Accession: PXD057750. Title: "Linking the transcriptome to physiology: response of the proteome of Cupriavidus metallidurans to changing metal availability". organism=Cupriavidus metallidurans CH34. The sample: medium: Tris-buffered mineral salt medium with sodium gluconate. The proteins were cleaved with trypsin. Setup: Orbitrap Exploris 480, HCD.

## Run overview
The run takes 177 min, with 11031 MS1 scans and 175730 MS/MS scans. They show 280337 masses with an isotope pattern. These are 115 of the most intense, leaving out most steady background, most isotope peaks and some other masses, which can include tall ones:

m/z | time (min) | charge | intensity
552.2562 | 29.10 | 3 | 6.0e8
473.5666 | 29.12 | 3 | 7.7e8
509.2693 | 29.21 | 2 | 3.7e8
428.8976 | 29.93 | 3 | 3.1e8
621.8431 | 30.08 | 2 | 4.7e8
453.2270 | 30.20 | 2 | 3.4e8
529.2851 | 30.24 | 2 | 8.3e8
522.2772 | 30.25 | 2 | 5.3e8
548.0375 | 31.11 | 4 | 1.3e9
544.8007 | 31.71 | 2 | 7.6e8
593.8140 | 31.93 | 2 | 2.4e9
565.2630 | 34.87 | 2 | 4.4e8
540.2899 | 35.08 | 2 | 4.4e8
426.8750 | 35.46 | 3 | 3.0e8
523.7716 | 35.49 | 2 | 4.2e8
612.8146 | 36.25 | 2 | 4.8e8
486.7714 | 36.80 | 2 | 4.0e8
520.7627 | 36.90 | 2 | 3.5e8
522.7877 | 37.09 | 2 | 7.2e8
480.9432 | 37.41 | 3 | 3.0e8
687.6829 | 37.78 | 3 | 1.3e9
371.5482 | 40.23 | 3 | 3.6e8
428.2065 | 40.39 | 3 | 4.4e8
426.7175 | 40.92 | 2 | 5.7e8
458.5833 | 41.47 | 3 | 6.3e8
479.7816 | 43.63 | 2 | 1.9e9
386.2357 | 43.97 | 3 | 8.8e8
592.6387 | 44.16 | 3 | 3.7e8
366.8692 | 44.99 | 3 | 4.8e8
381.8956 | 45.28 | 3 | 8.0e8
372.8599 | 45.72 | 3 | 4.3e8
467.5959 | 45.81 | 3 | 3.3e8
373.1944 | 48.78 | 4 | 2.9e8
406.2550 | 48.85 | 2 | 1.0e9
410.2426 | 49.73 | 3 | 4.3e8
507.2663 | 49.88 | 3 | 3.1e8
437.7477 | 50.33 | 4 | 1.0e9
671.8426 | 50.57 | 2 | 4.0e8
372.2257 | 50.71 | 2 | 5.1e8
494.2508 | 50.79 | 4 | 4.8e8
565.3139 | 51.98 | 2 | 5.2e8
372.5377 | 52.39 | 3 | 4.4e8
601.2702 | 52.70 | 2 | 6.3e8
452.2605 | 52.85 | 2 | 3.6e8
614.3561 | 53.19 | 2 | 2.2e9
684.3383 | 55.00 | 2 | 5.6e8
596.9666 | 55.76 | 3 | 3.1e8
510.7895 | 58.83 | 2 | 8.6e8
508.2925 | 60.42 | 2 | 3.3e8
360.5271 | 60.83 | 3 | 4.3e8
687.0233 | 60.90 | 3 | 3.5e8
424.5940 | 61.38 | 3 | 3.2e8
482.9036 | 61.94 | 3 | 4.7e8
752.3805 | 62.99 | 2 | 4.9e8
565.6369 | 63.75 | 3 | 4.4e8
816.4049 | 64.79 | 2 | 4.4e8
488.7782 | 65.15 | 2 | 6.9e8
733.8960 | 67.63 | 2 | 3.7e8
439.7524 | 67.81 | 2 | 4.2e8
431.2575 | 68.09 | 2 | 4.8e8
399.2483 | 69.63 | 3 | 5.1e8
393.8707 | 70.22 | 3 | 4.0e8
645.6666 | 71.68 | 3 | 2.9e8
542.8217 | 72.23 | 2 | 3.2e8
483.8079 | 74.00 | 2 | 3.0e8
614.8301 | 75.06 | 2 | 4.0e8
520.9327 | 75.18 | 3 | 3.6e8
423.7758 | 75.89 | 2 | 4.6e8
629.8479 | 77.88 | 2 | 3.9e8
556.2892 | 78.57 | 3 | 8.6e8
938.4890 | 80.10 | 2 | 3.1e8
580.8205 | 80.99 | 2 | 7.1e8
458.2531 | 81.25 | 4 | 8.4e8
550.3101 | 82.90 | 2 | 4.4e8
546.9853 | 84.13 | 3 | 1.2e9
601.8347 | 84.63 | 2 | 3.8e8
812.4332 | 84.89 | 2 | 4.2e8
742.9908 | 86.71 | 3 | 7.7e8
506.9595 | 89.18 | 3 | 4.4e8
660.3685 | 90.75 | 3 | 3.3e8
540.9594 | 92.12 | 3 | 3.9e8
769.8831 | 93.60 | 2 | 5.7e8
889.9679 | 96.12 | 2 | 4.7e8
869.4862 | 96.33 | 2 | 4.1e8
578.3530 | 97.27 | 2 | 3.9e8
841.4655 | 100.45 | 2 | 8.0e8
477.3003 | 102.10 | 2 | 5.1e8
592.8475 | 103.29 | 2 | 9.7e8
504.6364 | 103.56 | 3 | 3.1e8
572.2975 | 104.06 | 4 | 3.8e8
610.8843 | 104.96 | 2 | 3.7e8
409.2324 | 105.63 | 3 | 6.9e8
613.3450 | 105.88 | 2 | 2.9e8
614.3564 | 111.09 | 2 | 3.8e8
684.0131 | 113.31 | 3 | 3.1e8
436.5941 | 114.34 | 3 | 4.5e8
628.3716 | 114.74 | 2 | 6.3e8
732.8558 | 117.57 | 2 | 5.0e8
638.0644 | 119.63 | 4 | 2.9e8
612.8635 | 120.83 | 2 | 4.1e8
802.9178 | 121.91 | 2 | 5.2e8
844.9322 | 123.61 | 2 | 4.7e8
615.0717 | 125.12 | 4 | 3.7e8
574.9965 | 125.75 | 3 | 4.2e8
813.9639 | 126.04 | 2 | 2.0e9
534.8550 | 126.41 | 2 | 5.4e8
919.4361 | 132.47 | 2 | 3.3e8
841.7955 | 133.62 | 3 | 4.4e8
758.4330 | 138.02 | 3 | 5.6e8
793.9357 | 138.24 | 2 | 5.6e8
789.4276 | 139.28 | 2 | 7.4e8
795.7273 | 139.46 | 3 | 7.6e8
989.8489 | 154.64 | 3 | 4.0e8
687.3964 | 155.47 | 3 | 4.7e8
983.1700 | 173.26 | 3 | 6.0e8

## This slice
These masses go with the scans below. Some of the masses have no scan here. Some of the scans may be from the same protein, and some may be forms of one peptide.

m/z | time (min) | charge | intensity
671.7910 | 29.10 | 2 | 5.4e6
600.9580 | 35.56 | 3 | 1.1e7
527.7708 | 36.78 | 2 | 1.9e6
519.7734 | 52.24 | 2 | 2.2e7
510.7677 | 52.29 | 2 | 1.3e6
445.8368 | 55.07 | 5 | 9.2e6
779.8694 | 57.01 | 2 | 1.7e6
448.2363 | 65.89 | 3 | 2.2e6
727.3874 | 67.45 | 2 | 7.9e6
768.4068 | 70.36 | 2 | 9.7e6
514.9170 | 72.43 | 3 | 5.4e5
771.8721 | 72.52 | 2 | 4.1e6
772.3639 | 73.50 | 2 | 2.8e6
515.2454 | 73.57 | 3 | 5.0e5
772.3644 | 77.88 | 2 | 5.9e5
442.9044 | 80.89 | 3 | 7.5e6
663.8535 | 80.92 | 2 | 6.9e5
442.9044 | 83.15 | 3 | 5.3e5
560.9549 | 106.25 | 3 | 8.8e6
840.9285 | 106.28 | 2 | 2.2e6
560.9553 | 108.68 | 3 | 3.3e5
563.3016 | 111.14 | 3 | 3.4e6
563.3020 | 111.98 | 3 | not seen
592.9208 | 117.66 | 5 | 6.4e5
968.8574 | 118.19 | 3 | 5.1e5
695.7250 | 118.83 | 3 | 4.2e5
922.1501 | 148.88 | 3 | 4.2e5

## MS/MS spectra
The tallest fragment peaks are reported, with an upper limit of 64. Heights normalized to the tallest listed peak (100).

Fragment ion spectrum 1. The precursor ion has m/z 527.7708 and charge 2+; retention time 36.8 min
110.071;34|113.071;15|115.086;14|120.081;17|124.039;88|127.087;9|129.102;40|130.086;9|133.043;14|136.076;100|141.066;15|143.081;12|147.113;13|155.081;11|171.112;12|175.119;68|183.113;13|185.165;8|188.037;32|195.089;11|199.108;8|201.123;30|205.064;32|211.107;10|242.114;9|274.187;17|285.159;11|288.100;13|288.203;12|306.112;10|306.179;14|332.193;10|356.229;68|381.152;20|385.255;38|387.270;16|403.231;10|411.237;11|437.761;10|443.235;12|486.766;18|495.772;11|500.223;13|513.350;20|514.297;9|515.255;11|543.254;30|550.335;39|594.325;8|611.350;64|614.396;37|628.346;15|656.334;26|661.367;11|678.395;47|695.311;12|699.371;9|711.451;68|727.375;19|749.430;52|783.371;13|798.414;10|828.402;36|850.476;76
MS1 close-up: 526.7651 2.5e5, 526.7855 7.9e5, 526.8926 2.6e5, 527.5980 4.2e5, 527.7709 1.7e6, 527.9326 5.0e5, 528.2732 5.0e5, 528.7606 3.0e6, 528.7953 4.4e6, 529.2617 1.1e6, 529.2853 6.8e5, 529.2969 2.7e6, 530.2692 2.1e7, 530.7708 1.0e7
Best hit: GM[Oxidation]TAQYLVR (99%)
Peaks accounted for: 175.119 (y_1 +R); 274.187 (y_2 +V); 387.270 (y_3 +L); 550.335 (y_4 +Y); 678.395 (y_5 +Q); 749.430 (y_6 +A); 850.476 (y_7 +T); 205.064 (b_2 +GM[Oxidation]); 306.112 (b_3 +T); 661.367 (y_5-NH3); 141.066 (b_2-CH4SO); 242.114 (b_3-CH4SO); 288.100 (b_3-H2O); 495.772 (precursor-CH4SO^2); 136.076 (Y immonium)

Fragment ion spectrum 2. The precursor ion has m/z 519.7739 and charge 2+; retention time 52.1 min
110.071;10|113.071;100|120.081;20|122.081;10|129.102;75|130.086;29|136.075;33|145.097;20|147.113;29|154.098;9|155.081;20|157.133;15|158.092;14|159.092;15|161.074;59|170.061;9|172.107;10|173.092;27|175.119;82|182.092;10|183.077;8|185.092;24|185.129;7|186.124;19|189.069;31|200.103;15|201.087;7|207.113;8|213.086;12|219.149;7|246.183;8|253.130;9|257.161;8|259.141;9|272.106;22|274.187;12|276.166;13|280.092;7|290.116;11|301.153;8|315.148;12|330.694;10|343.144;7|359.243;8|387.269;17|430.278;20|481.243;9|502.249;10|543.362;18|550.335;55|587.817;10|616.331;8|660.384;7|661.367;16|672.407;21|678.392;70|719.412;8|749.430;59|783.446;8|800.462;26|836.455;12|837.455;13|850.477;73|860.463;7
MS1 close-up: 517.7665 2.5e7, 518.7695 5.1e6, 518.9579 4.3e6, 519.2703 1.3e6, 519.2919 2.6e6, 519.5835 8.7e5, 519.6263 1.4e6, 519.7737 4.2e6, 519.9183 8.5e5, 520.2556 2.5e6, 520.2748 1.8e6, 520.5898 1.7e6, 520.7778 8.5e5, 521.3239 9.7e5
Relative to scan 1, this peptide measures about 15.99 Da lighter. Recurring here: scan 1's y_1, y_2, y_3, y_4, y_5, y_6 and y_7. Shifted by that mass: that scan's b_2 to 189.069, b_3 to 290.116.
Best hit: GMTAQYLVR (99%)
Peaks accounted for: 175.119 (y_1 +R); 274.187 (y_2 +V); 387.269 (y_3 +L); 550.335 (y_4 +Y); 678.392 (y_5 +Q); 749.430 (y_6 +A); 850.477 (y_7 +T); 189.069 (b_2 +GM); 290.116 (b_3 +T); 158.092 (y_1-NH3); 257.161 (y_2-NH3); 661.367 (y_5-NH3); 272.106 (b_3-H2O); 343.144 (b_4-H2O); 161.074 (a_2); 145.097 (internal TA-CO); 155.081 (internal TA-H2O); 173.092 (internal TA); 136.075 (Y immonium)
Likely co-fragmented peptide: QAAIDAGKQEIALAR, charge 3, m/z 518.96; its peaks: 200.103 (b_2); 430.278 (y_4); 543.362 (y_5); 672.407 (y_6); 800.462 (y_7)

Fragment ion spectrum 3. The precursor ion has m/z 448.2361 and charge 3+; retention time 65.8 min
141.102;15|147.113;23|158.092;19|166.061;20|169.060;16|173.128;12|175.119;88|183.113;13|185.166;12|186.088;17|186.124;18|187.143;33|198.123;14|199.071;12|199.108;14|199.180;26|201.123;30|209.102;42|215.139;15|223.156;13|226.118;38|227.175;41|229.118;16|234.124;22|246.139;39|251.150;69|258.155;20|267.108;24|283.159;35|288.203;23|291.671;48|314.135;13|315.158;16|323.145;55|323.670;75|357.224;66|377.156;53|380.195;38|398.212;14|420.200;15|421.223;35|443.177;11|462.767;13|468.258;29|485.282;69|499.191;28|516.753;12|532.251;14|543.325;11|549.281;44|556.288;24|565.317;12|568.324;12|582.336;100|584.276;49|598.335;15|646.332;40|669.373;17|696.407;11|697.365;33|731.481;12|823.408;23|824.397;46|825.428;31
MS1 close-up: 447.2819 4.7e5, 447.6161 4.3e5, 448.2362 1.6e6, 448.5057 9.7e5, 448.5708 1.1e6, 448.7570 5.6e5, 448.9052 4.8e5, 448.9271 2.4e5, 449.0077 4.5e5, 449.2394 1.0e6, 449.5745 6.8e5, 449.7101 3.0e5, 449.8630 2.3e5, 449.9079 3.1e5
Best hit: LHEFGLPQVM[Oxidation]R (99%)
Peaks accounted for: 175.119 (y_1 +R); 421.223 (y_3 +VM[Oxidation]); 549.281 (y_4 +Q); 646.332 (y_5 +P); 323.670 (y_5^2); 251.150 (b_2 +LH); 380.195 (b_3 +E); 584.276 (b_5 +FG); 697.365 (b_6 +L); 158.092 (y_1-NH3); 258.155 (y_2-CH4SO); 357.224 (y_3-CH4SO); 485.282 (y_4-CH4SO); 532.251 (y_4-NH3); 582.336 (y_5-CH4SO); 291.671 (y_5-CH4SO^2); 315.158 (y_5-NH3^2); 223.156 (a_2); 556.288 (a_5); 669.373 (a_6)

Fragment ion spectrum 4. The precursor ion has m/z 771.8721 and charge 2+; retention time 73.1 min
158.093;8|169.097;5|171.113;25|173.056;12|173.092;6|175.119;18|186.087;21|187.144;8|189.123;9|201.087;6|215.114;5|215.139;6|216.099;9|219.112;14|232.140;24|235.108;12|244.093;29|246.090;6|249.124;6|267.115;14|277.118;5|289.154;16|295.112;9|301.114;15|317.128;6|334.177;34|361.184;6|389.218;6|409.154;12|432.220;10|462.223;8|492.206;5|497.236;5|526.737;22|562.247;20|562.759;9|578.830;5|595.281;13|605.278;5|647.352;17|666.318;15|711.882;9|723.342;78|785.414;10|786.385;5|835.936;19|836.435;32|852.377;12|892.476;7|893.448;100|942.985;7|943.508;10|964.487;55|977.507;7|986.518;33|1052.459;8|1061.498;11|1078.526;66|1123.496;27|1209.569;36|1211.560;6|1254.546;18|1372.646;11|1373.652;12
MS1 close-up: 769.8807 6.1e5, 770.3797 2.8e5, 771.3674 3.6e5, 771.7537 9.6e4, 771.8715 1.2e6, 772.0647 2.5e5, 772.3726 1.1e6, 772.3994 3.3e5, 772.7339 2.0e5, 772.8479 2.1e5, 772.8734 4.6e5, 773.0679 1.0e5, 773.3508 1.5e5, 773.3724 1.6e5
Best hit: VAYMNAGLGAYAEGR (99%)
Peaks accounted for: 175.119 (y_1 +R); 232.140 (y_2 +G); 361.184 (y_3 +E); 432.220 (y_4 +A); 595.281 (y_5 +Y); 666.318 (y_6 +A); 723.342 (y_7 +G); 836.435 (y_8 +L); 893.448 (y_9 +G); 964.487 (y_10 +A); 1078.526 (y_11 +N); 1209.569 (y_12 +M); 605.278 (y_12^2); 1372.646 (y_13 +Y); 171.113 (b_2 +VA); 334.177 (b_3 +Y); 158.093 (y_1-NH3); 215.114 (y_2-NH3); 1061.498 (y_11-NH3); 173.092 (internal AE-CO); 186.087 (internal NA); 201.087 (internal AE); 235.108 (internal AY); 246.090 (internal MN); 267.115 (internal YM-CO); 295.112 (internal YM); 317.128 (internal MNA); 409.154 (internal YMN); 1373.652 (y_13 iso1)

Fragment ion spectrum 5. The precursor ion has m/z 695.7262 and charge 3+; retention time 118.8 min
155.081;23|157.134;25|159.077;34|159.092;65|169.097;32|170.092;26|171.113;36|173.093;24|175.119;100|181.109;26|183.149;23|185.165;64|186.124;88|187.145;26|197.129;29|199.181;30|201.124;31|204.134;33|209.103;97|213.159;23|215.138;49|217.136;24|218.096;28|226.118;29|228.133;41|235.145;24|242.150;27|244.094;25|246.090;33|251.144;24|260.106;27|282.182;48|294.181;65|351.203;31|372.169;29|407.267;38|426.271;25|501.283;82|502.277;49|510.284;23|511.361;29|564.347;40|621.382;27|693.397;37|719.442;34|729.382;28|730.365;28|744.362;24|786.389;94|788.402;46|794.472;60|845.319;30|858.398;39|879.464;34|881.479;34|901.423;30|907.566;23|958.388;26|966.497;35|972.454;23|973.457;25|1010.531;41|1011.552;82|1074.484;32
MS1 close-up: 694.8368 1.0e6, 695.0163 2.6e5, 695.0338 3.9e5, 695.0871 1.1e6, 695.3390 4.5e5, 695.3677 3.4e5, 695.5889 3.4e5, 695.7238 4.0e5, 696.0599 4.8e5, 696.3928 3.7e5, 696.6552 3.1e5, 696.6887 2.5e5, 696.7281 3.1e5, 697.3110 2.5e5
Best hit: LVK[Carbamidomethyl]LPDAISDEQAAAVIFK (35%)
Peaks accounted for: 294.181 (y_2 +FK); 407.267 (y_3 +I); 204.134 (y_3^2); 719.442 (y_7); 213.159 (b_2 +LV); 511.361 (b_4 +K[Carbamidomethyl]L); 794.472 (b_7 +PDA); 907.566 (b_8 +I); 730.365 (y_14-H2O^2); 185.165 (a_2)

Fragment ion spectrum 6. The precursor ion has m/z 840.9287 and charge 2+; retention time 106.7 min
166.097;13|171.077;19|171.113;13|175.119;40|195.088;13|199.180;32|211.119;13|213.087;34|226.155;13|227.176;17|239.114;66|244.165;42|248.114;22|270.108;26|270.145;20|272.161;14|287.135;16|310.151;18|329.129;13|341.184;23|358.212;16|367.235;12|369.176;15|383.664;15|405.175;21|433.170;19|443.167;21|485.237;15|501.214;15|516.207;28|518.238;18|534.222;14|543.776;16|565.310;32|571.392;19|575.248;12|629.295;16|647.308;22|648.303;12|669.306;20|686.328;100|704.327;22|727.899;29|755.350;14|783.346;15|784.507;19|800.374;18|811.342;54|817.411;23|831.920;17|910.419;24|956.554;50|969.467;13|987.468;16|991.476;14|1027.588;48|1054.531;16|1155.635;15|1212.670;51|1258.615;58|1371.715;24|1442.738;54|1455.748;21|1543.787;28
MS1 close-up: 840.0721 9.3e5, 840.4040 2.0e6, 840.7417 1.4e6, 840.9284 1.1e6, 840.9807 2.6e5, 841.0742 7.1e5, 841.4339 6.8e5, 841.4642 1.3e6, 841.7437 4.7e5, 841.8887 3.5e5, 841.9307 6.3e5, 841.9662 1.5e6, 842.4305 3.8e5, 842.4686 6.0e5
Best hit: HTAIGFNFIDVYQR (99%)
Peaks accounted for: 175.119 (y_1 +R); 565.310 (y_4 +VYQ); 1054.531 (y_8); 1258.615 (y_10 +GF); 1371.715 (y_11 +I); 1442.738 (y_12 +A); 1543.787 (y_13 +T); 239.114 (b_2 +HT); 310.151 (b_3 +A); 211.119 (a_2); 831.920 (precursor-H2O^2)
Likely co-fragmented peptide: LLDQGQAGDNVGLLLR, charge 2, m/z 841.46; its peaks: 227.176 (b_2); 571.392 (y_5); 784.507 (y_7); 956.554 (y_9); 1027.588 (y_10); 1212.670 (y_12); 1455.748 (y_14)

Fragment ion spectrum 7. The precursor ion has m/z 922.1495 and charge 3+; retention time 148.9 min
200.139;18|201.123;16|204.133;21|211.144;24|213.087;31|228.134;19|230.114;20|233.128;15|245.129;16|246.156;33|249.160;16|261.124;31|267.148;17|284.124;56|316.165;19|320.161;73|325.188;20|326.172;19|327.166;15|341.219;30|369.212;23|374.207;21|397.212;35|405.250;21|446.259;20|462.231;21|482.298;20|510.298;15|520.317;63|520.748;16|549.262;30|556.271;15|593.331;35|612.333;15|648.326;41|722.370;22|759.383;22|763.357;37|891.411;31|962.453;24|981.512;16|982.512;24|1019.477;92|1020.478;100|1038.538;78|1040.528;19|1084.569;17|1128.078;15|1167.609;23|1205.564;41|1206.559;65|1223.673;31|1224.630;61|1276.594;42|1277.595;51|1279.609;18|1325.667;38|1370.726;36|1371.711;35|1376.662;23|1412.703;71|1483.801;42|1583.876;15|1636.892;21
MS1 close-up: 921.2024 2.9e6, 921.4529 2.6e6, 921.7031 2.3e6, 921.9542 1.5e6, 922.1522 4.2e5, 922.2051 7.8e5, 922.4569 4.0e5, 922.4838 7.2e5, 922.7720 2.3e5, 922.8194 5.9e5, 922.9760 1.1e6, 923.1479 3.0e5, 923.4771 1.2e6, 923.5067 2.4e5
Best hit: LPDAISDEQAAAVIFK[Carbamidomethyl]GMTAQYLVR (40%)
Peaks accounted for: 981.512 (y_8); 1038.538 (y_9 +G); 1223.673 (y_10 +K[Carbamidomethyl]); 612.333 (y_10^2); 1370.726 (y_11 +F); 1483.801 (y_12 +I); 1084.569 (y_19^2); 1128.078 (y_20^2 +S); 211.144 (b_2 +LP); 326.172 (b_3 +D); 397.212 (b_4 +A); 510.298 (b_5 +I); 1636.892 (y_14-NH3); 369.212 (a_4); 482.298 (a_5)

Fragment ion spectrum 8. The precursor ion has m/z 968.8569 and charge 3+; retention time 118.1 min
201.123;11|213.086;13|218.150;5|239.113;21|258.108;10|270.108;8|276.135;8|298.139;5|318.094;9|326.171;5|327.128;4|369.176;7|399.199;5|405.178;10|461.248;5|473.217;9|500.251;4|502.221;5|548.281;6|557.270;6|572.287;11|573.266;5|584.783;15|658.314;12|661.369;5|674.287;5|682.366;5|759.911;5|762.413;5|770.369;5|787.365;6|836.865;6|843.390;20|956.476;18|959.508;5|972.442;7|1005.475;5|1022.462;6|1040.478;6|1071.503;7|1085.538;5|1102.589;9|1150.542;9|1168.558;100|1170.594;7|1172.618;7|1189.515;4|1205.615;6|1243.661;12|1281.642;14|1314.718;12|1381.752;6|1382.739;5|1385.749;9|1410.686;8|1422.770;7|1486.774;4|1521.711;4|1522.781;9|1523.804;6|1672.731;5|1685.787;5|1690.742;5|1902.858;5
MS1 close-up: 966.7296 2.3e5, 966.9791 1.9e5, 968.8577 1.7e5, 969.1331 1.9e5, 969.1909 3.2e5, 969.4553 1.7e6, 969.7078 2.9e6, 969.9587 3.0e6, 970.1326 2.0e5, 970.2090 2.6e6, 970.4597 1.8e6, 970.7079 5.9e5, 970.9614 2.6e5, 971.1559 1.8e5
Best hit: HTYAVKPGDTVLVHAAAGGVGQILSGWAK with an M+1 precursor (90%)
Peaks accounted for: 218.150 (y_2 +AK); 461.248 (y_4 +GW); 548.281 (y_5 +S); 661.369 (y_6 +L); 1243.661 (y_13); 1314.718 (y_14 +A); 1385.749 (y_15 +A); 1102.589 (y_23^2); 239.113 (b_2 +HT); 473.217 (b_4 +YA); 572.287 (b_5 +V); 1381.752 (b_13); 759.911 (b_14^2 +H); 201.123 (y_2-NH3); 682.366 (b_6-H2O); 270.108 (internal PGD)

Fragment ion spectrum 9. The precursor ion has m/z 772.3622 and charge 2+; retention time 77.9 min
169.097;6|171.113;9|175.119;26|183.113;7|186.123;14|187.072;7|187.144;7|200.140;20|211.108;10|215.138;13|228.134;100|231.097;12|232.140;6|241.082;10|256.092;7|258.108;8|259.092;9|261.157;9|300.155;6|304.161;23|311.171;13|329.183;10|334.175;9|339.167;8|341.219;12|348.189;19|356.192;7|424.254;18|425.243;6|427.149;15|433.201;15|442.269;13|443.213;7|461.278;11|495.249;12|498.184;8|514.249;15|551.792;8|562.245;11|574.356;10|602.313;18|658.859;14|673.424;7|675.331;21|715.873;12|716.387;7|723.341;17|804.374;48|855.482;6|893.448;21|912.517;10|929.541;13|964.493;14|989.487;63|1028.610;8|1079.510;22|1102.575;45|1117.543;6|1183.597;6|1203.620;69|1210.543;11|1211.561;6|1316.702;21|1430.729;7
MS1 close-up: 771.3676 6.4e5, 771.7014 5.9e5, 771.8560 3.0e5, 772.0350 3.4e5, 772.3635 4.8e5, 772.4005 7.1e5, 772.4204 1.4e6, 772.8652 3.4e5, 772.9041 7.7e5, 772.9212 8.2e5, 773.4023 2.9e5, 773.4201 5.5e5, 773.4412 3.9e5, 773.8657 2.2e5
Compared with scan 4, this peptide measures about 0.98 Da heavier. Shared peaks include that scan's b_2, b_3, y_1, y_2, y_7, y_9 and y_10. Shifted by that mass: scan 4's y_11 to 1079.510, y_12 to 1210.543.
Best hit: VAYMN[Deamidated]AGLGAYAEGR (99%)
Peaks accounted for: 175.119 (y_1 +R); 232.140 (y_2 +G); 723.341 (y_7); 893.448 (y_9 +GL); 964.493 (y_10 +A); 1079.510 (y_11 +N[Deamidated]); 1210.543 (y_12 +M); 171.113 (b_2 +VA); 334.175 (b_3 +Y)

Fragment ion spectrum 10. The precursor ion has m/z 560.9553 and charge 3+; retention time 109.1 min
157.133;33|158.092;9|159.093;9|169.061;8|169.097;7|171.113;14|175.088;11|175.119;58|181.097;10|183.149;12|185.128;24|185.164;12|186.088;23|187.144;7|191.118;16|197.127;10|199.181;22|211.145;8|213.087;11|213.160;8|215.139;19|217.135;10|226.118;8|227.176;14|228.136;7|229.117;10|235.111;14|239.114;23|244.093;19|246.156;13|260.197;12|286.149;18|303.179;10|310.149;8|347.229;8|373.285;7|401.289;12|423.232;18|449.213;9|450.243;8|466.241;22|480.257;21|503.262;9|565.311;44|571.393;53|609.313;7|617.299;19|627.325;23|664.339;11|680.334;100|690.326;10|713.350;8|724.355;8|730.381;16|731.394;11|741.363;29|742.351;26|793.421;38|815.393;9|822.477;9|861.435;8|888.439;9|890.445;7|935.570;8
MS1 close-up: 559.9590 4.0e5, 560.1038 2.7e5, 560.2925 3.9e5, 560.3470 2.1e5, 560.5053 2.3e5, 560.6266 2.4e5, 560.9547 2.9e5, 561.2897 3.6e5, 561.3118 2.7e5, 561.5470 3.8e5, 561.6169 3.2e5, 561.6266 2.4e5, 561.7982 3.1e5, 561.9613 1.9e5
Same neutral mass as scan 6, at another charge, but 2 min later. The peaks in common include scan 6's b_2, b_3, y_1 and y_4.
Best hit: HTAIGFNFIDVYQR (99%)
Peaks accounted for: 175.119 (y_1 +R); 303.179 (y_2 +Q); 466.241 (y_3 +Y); 565.311 (y_4 +V); 680.334 (y_5 +D); 793.421 (y_6 +I); 239.114 (b_2 +HT); 310.149 (b_3 +A); 423.232 (b_4 +I); 480.257 (b_5 +G); 627.325 (b_6 +F); 741.363 (b_7 +N); 888.439 (b_8 +F); 158.092 (y_1-NH3); 286.149 (y_2-NH3); 449.213 (y_3-NH3); 609.313 (b_6-H2O); 157.133 (internal AI-CO); 171.113 (internal IG); 185.128 (internal AI); 229.117 (internal ID)

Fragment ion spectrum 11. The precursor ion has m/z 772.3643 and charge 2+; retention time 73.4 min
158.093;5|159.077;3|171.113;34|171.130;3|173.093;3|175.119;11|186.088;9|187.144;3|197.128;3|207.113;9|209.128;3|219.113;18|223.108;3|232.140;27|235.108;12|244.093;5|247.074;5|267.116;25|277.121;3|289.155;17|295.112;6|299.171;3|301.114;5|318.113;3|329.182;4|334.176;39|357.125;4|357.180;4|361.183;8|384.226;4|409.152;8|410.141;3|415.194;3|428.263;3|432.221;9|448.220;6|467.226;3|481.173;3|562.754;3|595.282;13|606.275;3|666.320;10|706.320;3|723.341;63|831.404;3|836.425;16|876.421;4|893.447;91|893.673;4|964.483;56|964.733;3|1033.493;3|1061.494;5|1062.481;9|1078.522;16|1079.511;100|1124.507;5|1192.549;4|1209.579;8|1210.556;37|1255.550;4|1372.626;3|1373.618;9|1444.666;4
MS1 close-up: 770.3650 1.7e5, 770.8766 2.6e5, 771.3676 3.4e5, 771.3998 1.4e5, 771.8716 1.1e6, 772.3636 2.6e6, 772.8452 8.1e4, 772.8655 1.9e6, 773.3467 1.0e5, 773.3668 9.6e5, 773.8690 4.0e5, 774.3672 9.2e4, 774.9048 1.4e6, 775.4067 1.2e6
Same precursor as scan 9, but 4 min earlier. Recurring here: scan 9's b_3, y_1, y_2, y_7, y_9, y_10, y_11 and y_12.
Best hit: VAYMN[Deamidated]AGLGAYAEGR (99%)
Peaks accounted for: 175.119 (y_1 +R); 232.140 (y_2 +G); 361.183 (y_3 +E); 432.221 (y_4 +A); 595.282 (y_5 +Y); 666.320 (y_6 +A); 723.341 (y_7 +G); 836.425 (y_8 +L); 893.447 (y_9 +G); 964.483 (y_10 +A); 1079.511 (y_11 +N[Deamidated]); 1210.556 (y_12 +M); 1373.618 (y_13 +Y); 171.113 (b_2 +VA); 334.176 (b_3 +Y); 158.093 (y_1-NH3); 415.194 (y_4-NH3); 706.320 (y_7-NH3); 876.421 (y_9-NH3); 1061.494 (y_11-H2O); 1062.481 (y_11-NH3); 1192.549 (y_12-H2O); 207.113 (internal AY-CO); 235.108 (internal AY); 244.093 (internal N[Deamidated]AG); 247.074 (internal MN[Deamidated]); 267.116 (internal YM-CO); 295.112 (internal YM); 299.171 (internal AGLG); 318.113 (internal MN[Deamidated]A); 357.180 (internal N[Deamidated]AGL); 410.141 (internal YMN[Deamidated]); 481.173 (internal AYMN[Deamidated])

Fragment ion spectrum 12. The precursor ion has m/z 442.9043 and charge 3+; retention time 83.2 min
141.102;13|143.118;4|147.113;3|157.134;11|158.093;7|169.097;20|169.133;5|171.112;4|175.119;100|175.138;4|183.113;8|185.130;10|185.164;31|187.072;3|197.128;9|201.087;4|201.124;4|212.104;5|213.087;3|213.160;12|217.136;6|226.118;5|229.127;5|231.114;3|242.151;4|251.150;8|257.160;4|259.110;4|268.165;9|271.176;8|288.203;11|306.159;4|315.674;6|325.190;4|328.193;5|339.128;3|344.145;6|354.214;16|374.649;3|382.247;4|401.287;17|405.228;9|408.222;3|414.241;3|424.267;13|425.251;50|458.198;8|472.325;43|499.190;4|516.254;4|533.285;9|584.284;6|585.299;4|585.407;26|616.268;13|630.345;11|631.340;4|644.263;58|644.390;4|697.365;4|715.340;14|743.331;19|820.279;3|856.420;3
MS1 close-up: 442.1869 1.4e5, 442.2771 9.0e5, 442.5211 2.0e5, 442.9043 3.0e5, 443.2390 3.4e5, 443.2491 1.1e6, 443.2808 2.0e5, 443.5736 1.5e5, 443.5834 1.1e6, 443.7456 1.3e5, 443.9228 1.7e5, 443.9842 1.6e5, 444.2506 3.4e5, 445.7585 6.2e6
Relative to scan 3, this peptide measures about 16.00 Da lighter. The peaks in common include scan 3's b_2, b_5, b_6 and y_1. Moved by the same mass, divided by the ion's charge: that scan's y_3 to 405.228, y_4 to 533.285, y_5 to 630.345, y_5^2 to 315.674.
Best hit: LHEFGLPQVMR (99%)
Peaks accounted for: 175.119 (y_1 +R); 306.159 (y_2 +M); 405.228 (y_3 +V); 533.285 (y_4 +Q); 630.345 (y_5 +P); 315.674 (y_5^2); 251.150 (b_2 +LH); 584.284 (b_5 +EFG); 697.365 (b_6 +L); 158.093 (y_1-NH3); 516.254 (y_4-NH3); 268.165 (internal GLP); 325.190 (internal PQV)
Likely co-fragmented peptide: GREDGEVLALLR, charge 3, m/z 443.25; its peaks: 288.203 (y_2); 401.287 (y_3); 458.198 (b_4); 472.325 (y_4); 585.407 (y_5); 644.263 (b_6); 743.331 (b_7); 856.420 (b_8)

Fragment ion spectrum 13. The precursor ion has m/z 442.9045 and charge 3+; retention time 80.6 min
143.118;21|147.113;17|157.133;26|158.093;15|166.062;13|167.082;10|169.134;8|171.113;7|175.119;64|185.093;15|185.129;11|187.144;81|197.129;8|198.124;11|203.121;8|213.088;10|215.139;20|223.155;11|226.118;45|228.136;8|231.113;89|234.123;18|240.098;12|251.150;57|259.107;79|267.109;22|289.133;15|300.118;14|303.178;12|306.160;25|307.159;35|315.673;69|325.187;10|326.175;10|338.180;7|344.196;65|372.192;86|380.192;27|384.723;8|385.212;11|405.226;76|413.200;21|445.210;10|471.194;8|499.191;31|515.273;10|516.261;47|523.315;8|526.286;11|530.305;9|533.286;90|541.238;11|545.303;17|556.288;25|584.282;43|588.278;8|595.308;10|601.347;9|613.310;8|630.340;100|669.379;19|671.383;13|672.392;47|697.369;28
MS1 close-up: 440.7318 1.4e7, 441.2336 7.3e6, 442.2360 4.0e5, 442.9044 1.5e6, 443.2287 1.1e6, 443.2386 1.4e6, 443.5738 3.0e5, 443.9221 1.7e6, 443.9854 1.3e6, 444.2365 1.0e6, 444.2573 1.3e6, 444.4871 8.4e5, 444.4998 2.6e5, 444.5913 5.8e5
The same precursor as scan 12, but 3 min earlier. Recurring here: that scan's b_5, b_6, y_1, y_2, y_3, y_4, y_5 and y_5^2.
Best hit: LHEFGLPQVMR (99%)
Peaks accounted for: 175.119 (y_1 +R); 306.160 (y_2 +M); 405.226 (y_3 +V); 203.121 (y_3^2); 533.286 (y_4 +Q); 630.340 (y_5 +P); 315.673 (y_5^2); 251.150 (b_2 +LH); 380.192 (b_3 +E); 584.282 (b_5 +FG); 697.369 (b_6 +L); 158.093 (y_1-NH3); 289.133 (y_2-NH3); 515.273 (y_4-H2O); 516.261 (y_4-NH3); 613.310 (y_5-NH3); 307.159 (y_5-NH3^2); 223.155 (a_2); 556.288 (a_5); 143.118 (internal GL-CO); 171.113 (internal GL); 198.124 (internal PQ-CO); 226.118 (internal PQ); 228.136 (internal QV); 267.109 (internal HE); 325.187 (internal PQV)

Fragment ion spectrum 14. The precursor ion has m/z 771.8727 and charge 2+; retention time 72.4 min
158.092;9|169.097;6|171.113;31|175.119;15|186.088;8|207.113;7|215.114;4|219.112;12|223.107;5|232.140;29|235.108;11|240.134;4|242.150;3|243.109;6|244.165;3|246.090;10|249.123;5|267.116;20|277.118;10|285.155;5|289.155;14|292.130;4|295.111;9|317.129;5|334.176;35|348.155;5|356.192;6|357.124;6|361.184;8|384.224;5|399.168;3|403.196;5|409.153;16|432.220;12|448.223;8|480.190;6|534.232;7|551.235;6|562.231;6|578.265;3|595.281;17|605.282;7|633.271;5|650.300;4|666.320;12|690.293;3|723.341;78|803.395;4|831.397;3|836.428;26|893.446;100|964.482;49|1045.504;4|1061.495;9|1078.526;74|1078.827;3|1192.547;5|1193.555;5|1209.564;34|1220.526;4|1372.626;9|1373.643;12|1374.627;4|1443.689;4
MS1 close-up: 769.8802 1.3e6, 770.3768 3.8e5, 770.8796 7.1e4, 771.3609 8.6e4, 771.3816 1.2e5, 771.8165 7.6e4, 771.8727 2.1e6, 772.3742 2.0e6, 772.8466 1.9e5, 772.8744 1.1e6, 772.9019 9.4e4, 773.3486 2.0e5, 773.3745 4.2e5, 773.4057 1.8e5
The same precursor as scan 4. Shared peaks include that scan's y_7, y_8, y_9, y_10, y_11, y_12, y_12^2 and y_13.
Best hit: VAYMNAGLGAYAEGR (99%)
Peaks accounted for: 175.119 (y_1 +R); 232.140 (y_2 +G); 361.184 (y_3 +E); 432.220 (y_4 +A); 595.281 (y_5 +Y); 666.320 (y_6 +A); 723.341 (y_7 +G); 836.428 (y_8 +L); 893.446 (y_9 +G); 964.482 (y_10 +A); 1078.526 (y_11 +N); 1209.564 (y_12 +M); 605.282 (y_12^2); 1372.626 (y_13 +Y); 171.113 (b_2 +VA); 334.176 (b_3 +Y); 650.300 (b_6 +MNA); 158.092 (y_1-NH3); 215.114 (y_2-NH3); 1061.495 (y_11-NH3); 1192.547 (y_12-NH3); 562.231 (b_5-NH3); 633.271 (b_6-NH3); 690.293 (b_7-NH3); 186.088 (internal NA); 207.113 (internal AY-CO); 235.108 (internal AY); 242.150 (internal AGL); 243.109 (internal NAG); 246.090 (internal MN); 267.116 (internal YM-CO); 292.130 (internal GAY); 295.111 (internal YM); 317.129 (internal MNA); 356.192 (internal NAGL); 409.153 (internal YMN); 480.190 (internal AYMN); 1193.555 (y_12-NH3 iso1)

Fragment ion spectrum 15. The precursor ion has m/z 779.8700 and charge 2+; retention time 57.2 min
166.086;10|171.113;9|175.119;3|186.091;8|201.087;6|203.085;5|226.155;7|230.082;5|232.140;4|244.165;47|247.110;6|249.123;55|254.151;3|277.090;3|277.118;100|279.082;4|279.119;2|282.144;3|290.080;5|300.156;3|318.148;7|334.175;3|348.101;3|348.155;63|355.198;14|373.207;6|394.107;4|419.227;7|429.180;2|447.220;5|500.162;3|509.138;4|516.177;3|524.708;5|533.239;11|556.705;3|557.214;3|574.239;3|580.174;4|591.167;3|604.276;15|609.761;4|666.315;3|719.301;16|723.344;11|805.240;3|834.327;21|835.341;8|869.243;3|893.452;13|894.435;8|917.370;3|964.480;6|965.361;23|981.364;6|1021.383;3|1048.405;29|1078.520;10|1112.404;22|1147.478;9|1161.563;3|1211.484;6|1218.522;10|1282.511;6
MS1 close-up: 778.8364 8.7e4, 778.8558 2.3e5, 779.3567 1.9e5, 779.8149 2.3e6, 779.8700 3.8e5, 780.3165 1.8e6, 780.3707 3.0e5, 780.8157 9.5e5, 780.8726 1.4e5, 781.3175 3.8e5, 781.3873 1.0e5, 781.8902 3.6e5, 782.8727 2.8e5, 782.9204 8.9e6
Compared with scan 14, the neutral mass is about 15.99 Da heavier. Shared peaks include scan 14's b_3, y_1, y_2, y_6, y_7, y_9, y_10 and y_11.
Best hit: VAYM[Oxidation]NAGLGAYAEGR (90%)
Peaks accounted for: 175.119 (y_1 +R); 232.140 (y_2 +G); 666.315 (y_6); 723.344 (y_7 +G); 893.452 (y_9 +GL); 447.220 (y_9^2); 964.480 (y_10 +A); 1078.520 (y_11 +N); 171.113 (b_2 +VA); 334.175 (b_3 +Y); 1161.563 (y_12-CH4SO); 604.276 (y_12-H2O^2)
Likely co-fragmented peptide: FEAVM[Oxidation]MDDAC[Carbamidomethyl]EPK, charge 2, m/z 779.81; its peaks: 244.165 (y_2); 277.118 (b_2); 348.155 (b_3); 373.207 (y_3); 533.239 (y_4); 719.301 (y_6); 834.327 (y_7); 965.361 (y_8); 1112.404 (y_9); 1282.511 (y_11)

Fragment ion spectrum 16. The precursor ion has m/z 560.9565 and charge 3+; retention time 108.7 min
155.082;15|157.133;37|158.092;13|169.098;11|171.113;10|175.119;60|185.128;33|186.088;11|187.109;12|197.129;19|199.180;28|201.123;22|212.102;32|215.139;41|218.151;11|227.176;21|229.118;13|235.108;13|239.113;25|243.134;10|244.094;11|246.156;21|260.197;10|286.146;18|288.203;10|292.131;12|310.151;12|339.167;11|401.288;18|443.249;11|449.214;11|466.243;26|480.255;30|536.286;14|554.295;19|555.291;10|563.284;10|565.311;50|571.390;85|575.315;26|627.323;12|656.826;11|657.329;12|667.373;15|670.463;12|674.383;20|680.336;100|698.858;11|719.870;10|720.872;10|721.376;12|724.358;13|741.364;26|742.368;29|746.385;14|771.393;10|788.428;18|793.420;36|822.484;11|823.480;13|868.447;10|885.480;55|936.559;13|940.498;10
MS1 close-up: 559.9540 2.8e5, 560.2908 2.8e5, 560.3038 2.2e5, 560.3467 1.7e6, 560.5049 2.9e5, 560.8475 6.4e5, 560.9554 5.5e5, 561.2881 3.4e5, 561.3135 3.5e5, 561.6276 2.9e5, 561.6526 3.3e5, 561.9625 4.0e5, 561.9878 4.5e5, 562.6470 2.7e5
Same precursor as scan 10 and at about the same time. Shared peaks include that scan's b_5, b_6, b_7, y_1, y_3, y_4, y_5 and y_6.
Best hit: HTAIGFNFIDVYQR (99%)
Peaks accounted for: 175.119 (y_1 +R); 466.243 (y_3 +YQ); 565.311 (y_4 +V); 680.336 (y_5 +D); 793.420 (y_6 +I); 940.498 (y_7 +F); 239.113 (b_2 +HT); 310.151 (b_3 +A); 480.255 (b_5 +IG); 627.323 (b_6 +F); 741.364 (b_7 +N); 158.092 (y_1-NH3); 449.214 (y_3-NH3)

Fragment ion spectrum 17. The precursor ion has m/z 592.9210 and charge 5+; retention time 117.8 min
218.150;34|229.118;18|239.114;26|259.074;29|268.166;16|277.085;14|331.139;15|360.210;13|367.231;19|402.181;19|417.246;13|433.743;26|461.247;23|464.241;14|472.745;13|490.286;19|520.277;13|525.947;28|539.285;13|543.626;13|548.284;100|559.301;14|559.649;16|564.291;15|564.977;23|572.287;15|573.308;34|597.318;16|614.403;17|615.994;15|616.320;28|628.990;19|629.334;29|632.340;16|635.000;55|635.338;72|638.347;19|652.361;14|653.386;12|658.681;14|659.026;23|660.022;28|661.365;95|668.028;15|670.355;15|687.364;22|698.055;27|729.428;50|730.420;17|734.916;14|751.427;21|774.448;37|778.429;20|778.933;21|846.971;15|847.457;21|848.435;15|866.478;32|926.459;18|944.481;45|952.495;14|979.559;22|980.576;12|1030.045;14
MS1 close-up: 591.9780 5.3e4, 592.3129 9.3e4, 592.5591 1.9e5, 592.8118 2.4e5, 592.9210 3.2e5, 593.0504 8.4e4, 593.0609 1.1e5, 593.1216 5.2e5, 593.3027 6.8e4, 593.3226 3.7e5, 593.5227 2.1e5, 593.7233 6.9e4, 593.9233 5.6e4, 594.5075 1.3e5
Best hit: HTYAVK[Carbamidomethyl]PGDTVLVHAAAGGVGQILSGWAK (60%)
Peaks accounted for: 218.150 (y_2 +AK); 461.247 (y_4 +GW); 548.284 (y_5 +S); 661.365 (y_6 +L); 774.448 (y_7 +I); 239.114 (b_2 +HT); 402.181 (b_3 +Y); 572.287 (b_5 +AV); 670.355 (b_12^2); 525.947 (b_14^3 +VH); 573.308 (b_16^3 +AA); 615.994 (b_18^3 +AG); 635.000 (b_19^3 +G); 668.028 (b_20^3 +V); 1030.045 (b_21^2 +G); 331.139 (internal SGW); 635.338 (b_19^3 iso1)

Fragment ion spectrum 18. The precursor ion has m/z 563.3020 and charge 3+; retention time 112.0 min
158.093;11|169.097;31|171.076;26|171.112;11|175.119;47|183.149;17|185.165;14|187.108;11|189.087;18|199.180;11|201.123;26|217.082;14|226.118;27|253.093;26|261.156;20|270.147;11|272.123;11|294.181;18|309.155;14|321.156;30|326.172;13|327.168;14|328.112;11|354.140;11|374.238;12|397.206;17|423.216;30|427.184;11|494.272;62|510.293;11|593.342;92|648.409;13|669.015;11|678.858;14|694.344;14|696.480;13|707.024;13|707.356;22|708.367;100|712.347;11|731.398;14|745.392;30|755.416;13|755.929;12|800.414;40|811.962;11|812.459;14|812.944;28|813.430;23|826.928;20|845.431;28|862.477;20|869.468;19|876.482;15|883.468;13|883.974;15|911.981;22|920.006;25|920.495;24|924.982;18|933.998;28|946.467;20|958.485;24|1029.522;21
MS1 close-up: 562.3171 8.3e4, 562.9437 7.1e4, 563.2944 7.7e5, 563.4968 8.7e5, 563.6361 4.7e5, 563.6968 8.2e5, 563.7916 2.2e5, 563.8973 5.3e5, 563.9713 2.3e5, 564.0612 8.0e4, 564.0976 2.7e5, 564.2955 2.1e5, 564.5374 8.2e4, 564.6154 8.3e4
Best hit: LPDAISDEQAAAVIFK (90%)
Peaks accounted for: 294.181 (y_2 +FK); 648.409 (y_6); 326.172 (b_3 +LPD); 397.206 (b_4 +A); 510.293 (b_5 +I); 712.347 (b_7 +SD); 694.344 (b_7-H2O); 183.149 (a_2)

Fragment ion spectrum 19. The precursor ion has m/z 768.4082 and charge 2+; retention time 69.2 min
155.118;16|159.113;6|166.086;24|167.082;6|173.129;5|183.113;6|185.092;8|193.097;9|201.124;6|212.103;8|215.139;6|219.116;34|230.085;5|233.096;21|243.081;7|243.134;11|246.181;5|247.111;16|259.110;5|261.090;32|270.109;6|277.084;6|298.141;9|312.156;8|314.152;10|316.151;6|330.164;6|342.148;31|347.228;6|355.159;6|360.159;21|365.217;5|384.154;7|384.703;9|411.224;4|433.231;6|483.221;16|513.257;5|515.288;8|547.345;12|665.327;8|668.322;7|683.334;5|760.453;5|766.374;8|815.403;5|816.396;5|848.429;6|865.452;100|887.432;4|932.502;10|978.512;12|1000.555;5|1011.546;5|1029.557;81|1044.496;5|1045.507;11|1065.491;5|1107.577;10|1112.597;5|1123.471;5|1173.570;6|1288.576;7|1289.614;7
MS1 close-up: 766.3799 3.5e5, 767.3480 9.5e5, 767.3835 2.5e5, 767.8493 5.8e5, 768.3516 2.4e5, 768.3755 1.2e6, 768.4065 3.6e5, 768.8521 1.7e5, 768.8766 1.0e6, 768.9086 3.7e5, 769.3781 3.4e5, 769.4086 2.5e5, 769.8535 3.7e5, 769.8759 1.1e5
Best hit: LESVELPPPAAGEAR (90%)
Peaks accounted for: 384.703 (y_8^2); 433.231 (y_9^2 +P); 1107.577 (y_11 +EL); 243.134 (b_2 +LE); 330.164 (b_3 +S); 865.452 (b_8); 848.429 (y_9-NH3); 312.156 (b_3-H2O); 411.224 (b_4-H2O); 215.139 (a_2); 298.141 (internal ESV-H2O); 316.151 (internal ESV)
Likely co-fragmented peptide: EMVM[Oxidation]PGDNVSITVK, charge 2, m/z 768.38; its peaks: 246.181 (y_2); 261.090 (b_2); 347.228 (y_3); 360.159 (b_3); 547.345 (y_5); 760.453 (y_7); 932.502 (y_9); 1029.557 (y_10)

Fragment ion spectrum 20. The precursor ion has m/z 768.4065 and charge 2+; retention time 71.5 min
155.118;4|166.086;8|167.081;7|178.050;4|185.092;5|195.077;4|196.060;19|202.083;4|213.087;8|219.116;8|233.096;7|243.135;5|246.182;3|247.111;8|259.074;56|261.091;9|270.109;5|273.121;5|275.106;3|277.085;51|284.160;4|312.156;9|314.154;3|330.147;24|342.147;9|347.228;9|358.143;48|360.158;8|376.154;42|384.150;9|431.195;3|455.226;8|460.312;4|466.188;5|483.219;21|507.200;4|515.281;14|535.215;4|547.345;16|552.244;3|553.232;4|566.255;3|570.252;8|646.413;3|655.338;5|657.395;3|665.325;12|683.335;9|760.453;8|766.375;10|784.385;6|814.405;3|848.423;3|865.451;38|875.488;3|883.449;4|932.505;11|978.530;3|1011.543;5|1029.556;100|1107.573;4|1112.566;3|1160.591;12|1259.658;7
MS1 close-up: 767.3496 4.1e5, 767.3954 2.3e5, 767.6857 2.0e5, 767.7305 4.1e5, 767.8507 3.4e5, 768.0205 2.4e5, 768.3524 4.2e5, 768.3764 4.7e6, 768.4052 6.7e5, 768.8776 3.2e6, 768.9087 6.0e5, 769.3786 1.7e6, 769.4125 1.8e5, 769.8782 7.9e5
Same precursor as scan 19, but 2 min later. Recurring here: scan 19's b_2, b_8 and y_11.
Best hit: LESVELPPPAAGEAR (90%)
Peaks accounted for: 978.530 (y_10); 1107.573 (y_11 +E); 243.135 (b_2 +LE); 865.451 (b_8); 848.423 (y_9-NH3); 312.156 (b_3-H2O)
Likely co-fragmented peptide: EM[Oxidation]VMPGDNVSITVK, charge 2, m/z 768.38; its peaks: 246.182 (y_2); 277.085 (b_2); 347.228 (y_3); 376.154 (b_3); 460.312 (y_4); 547.345 (y_5); 646.413 (y_6); 760.453 (y_7); 875.488 (y_8); 932.505 (y_9); 1029.556 (y_10); 1160.591 (y_11)

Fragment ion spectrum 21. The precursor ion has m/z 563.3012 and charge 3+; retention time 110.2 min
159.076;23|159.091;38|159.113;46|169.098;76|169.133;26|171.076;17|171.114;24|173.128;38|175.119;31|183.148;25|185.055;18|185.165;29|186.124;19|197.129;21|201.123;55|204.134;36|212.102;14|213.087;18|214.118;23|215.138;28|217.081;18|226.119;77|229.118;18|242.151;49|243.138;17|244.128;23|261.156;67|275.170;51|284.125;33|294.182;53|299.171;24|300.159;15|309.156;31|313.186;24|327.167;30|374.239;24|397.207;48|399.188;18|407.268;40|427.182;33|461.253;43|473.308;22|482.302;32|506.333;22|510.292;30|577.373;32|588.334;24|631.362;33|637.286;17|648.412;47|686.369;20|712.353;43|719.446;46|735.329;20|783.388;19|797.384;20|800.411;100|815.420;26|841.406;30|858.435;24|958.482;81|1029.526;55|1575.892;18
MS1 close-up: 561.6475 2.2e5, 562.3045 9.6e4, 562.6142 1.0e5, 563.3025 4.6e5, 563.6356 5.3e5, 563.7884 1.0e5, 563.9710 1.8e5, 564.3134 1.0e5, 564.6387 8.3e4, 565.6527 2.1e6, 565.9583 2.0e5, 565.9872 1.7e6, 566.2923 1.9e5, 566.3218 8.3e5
The same precursor as scan 18, but 2 min earlier. The peaks in common include scan 18's b_4, b_5, b_7, y_2 and y_6.
Best hit: LPDAISDEQAAAVIFK (99%)
Peaks accounted for: 294.182 (y_2 +FK); 407.268 (y_3 +I); 204.134 (y_3^2); 506.333 (y_4 +V); 577.373 (y_5 +A); 648.412 (y_6 +A); 719.446 (y_7 +A); 397.207 (b_4); 510.292 (b_5 +I); 712.353 (b_7 +SD); 841.406 (b_8 +E); 183.148 (a_2); 482.302 (a_5); 214.118 (internal AAA); 242.151 (internal AAV); 284.125 (internal PDA); 313.186 (internal AAAV)

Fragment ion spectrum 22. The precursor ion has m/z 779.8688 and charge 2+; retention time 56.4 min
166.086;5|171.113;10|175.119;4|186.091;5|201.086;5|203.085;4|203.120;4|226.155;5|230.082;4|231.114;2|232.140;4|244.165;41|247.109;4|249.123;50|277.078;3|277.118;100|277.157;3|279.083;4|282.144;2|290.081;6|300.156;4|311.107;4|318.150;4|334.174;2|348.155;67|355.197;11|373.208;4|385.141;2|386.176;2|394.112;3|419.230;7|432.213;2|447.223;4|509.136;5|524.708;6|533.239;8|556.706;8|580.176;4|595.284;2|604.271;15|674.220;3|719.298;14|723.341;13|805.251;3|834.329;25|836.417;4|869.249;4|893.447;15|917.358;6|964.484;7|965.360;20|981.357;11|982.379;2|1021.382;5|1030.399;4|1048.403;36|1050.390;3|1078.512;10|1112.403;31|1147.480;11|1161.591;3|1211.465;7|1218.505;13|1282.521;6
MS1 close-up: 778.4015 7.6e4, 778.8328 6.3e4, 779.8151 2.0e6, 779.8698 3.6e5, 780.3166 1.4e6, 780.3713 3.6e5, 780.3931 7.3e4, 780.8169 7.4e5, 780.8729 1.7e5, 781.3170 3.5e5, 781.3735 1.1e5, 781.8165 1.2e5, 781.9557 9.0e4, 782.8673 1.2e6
The same precursor as scan 15. Recurring here: that scan's b_3, y_1, y_2, y_7, y_9, y_9^2, y_10 and y_11.
Best hit: VAYM[Oxidation]NAGLGAYAEGR (90%)
Peaks accounted for: 175.119 (y_1 +R); 232.140 (y_2 +G); 432.213 (y_4 +AE); 595.284 (y_5 +Y); 723.341 (y_7 +GA); 836.417 (y_8 +L); 893.447 (y_9 +G); 447.223 (y_9^2); 964.484 (y_10 +A); 1078.512 (y_11 +N); 171.113 (b_2 +VA); 334.174 (b_3 +Y); 604.271 (y_12-H2O^2)
Likely co-fragmented peptide: FEAVM[Oxidation]MDDAC[Carbamidomethyl]EPK, charge 2, m/z 779.81; its peaks: 244.165 (y_2); 277.118 (b_2); 348.155 (b_3); 373.208 (y_3); 533.239 (y_4); 719.298 (y_6); 834.329 (y_7); 1112.403 (y_9); 1211.465 (y_10)

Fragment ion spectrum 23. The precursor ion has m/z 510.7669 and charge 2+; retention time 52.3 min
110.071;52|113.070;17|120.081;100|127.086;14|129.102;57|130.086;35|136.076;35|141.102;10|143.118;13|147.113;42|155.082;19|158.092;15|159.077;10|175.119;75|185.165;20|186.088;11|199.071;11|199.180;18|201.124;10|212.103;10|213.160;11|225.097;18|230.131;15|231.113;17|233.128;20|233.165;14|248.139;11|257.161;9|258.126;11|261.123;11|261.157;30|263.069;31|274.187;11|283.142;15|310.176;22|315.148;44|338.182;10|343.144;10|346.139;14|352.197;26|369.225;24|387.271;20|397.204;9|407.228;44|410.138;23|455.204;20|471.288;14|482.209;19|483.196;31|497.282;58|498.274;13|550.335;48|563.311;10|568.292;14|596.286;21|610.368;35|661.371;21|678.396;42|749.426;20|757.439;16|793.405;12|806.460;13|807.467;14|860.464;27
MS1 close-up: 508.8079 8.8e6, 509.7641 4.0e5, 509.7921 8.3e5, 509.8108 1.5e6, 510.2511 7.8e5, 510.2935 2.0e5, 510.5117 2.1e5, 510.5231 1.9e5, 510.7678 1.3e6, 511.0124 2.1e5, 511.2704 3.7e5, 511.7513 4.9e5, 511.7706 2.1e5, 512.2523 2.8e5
Compared with scan 2, this peptide measures about 18.01 Da lighter. Shared peaks include scan 2's y_1, y_2, y_3, y_4, y_5 and y_6.
Best hit: GMT[Dehydrated]AQYLVR (85%)
Peaks accounted for: 175.119 (y_1 +R); 274.187 (y_2 +V); 387.271 (y_3 +L); 550.335 (y_4 +Y); 678.396 (y_5 +Q); 749.426 (y_6 +A); 343.144 (b_4); 158.092 (y_1-NH3); 257.161 (y_2-NH3); 661.371 (y_5-NH3); 315.148 (a_4); 283.142 (internal T[Dehydrated]AQ); 136.076 (Y immonium)

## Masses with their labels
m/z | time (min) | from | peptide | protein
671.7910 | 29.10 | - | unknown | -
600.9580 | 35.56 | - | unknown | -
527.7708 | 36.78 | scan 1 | GM[Oxidation]TAQYLVR | qor
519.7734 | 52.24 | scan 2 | GMTAQYLVR | qor
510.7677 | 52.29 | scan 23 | GMT[Dehydrated]AQYLVR | qor
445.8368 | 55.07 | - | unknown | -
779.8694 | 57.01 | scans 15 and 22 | VAYM[Oxidation]NAGLGAYAEGR | qor
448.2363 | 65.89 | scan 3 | LHEFGLPQVM[Oxidation]R | qor
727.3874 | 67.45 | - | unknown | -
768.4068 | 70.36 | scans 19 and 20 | LESVELPPPAAGEAR | qor
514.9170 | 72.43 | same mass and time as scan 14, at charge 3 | VAYMNAGLGAYAEGR | qor
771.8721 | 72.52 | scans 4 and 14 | VAYMNAGLGAYAEGR | qor
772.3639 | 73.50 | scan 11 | VAYMN[Deamidated]AGLGAYAEGR | qor
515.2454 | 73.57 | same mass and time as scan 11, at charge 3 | VAYMN[Deamidated]AGLGAYAEGR | qor
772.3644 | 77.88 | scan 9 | VAYMN[Deamidated]AGLGAYAEGR | qor
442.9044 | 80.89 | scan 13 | LHEFGLPQVMR | qor
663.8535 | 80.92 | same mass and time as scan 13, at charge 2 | LHEFGLPQVMR | qor
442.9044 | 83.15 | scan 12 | LHEFGLPQVMR | qor
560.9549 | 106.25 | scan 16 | HTAIGFNFIDVYQR | qor
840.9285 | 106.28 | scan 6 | HTAIGFNFIDVYQR | qor
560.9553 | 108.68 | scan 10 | HTAIGFNFIDVYQR | qor
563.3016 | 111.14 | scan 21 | LPDAISDEQAAAVIFK | qor
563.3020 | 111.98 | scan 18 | LPDAISDEQAAAVIFK | qor
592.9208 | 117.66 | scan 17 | HTYAVK[Carbamidomethyl]PGDTVLVHAAAGGVGQILSGWAK (uncertain) | qor, if the peptide is right
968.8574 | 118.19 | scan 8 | HTYAVKPGDTVLVHAAAGGVGQILSGWAK with an M+1 precursor | qor
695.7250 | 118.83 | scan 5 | LVK[Carbamidomethyl]LPDAISDEQAAAVIFK (only a guess) | qor, if the peptide is right
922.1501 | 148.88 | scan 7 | LPDAISDEQAAAVIFK[Carbamidomethyl]GMTAQYLVR (only a guess) | qor, if the peptide is right

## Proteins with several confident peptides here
- Scans 1, 2, 3, 4, 6, 8, 9, 10, 11, 12, 13, 14, 15, 16, 18, 19, 20, 21, 22 and 23: 7 peptides of Quinone oxidoreductase, NADPH-dependent (qor, Q1LRZ3). These scans cover residues 10-35, 38-51, 87-101 and 111-164 of its 327 residues. Scans 5, 7 and 17 may belong here too.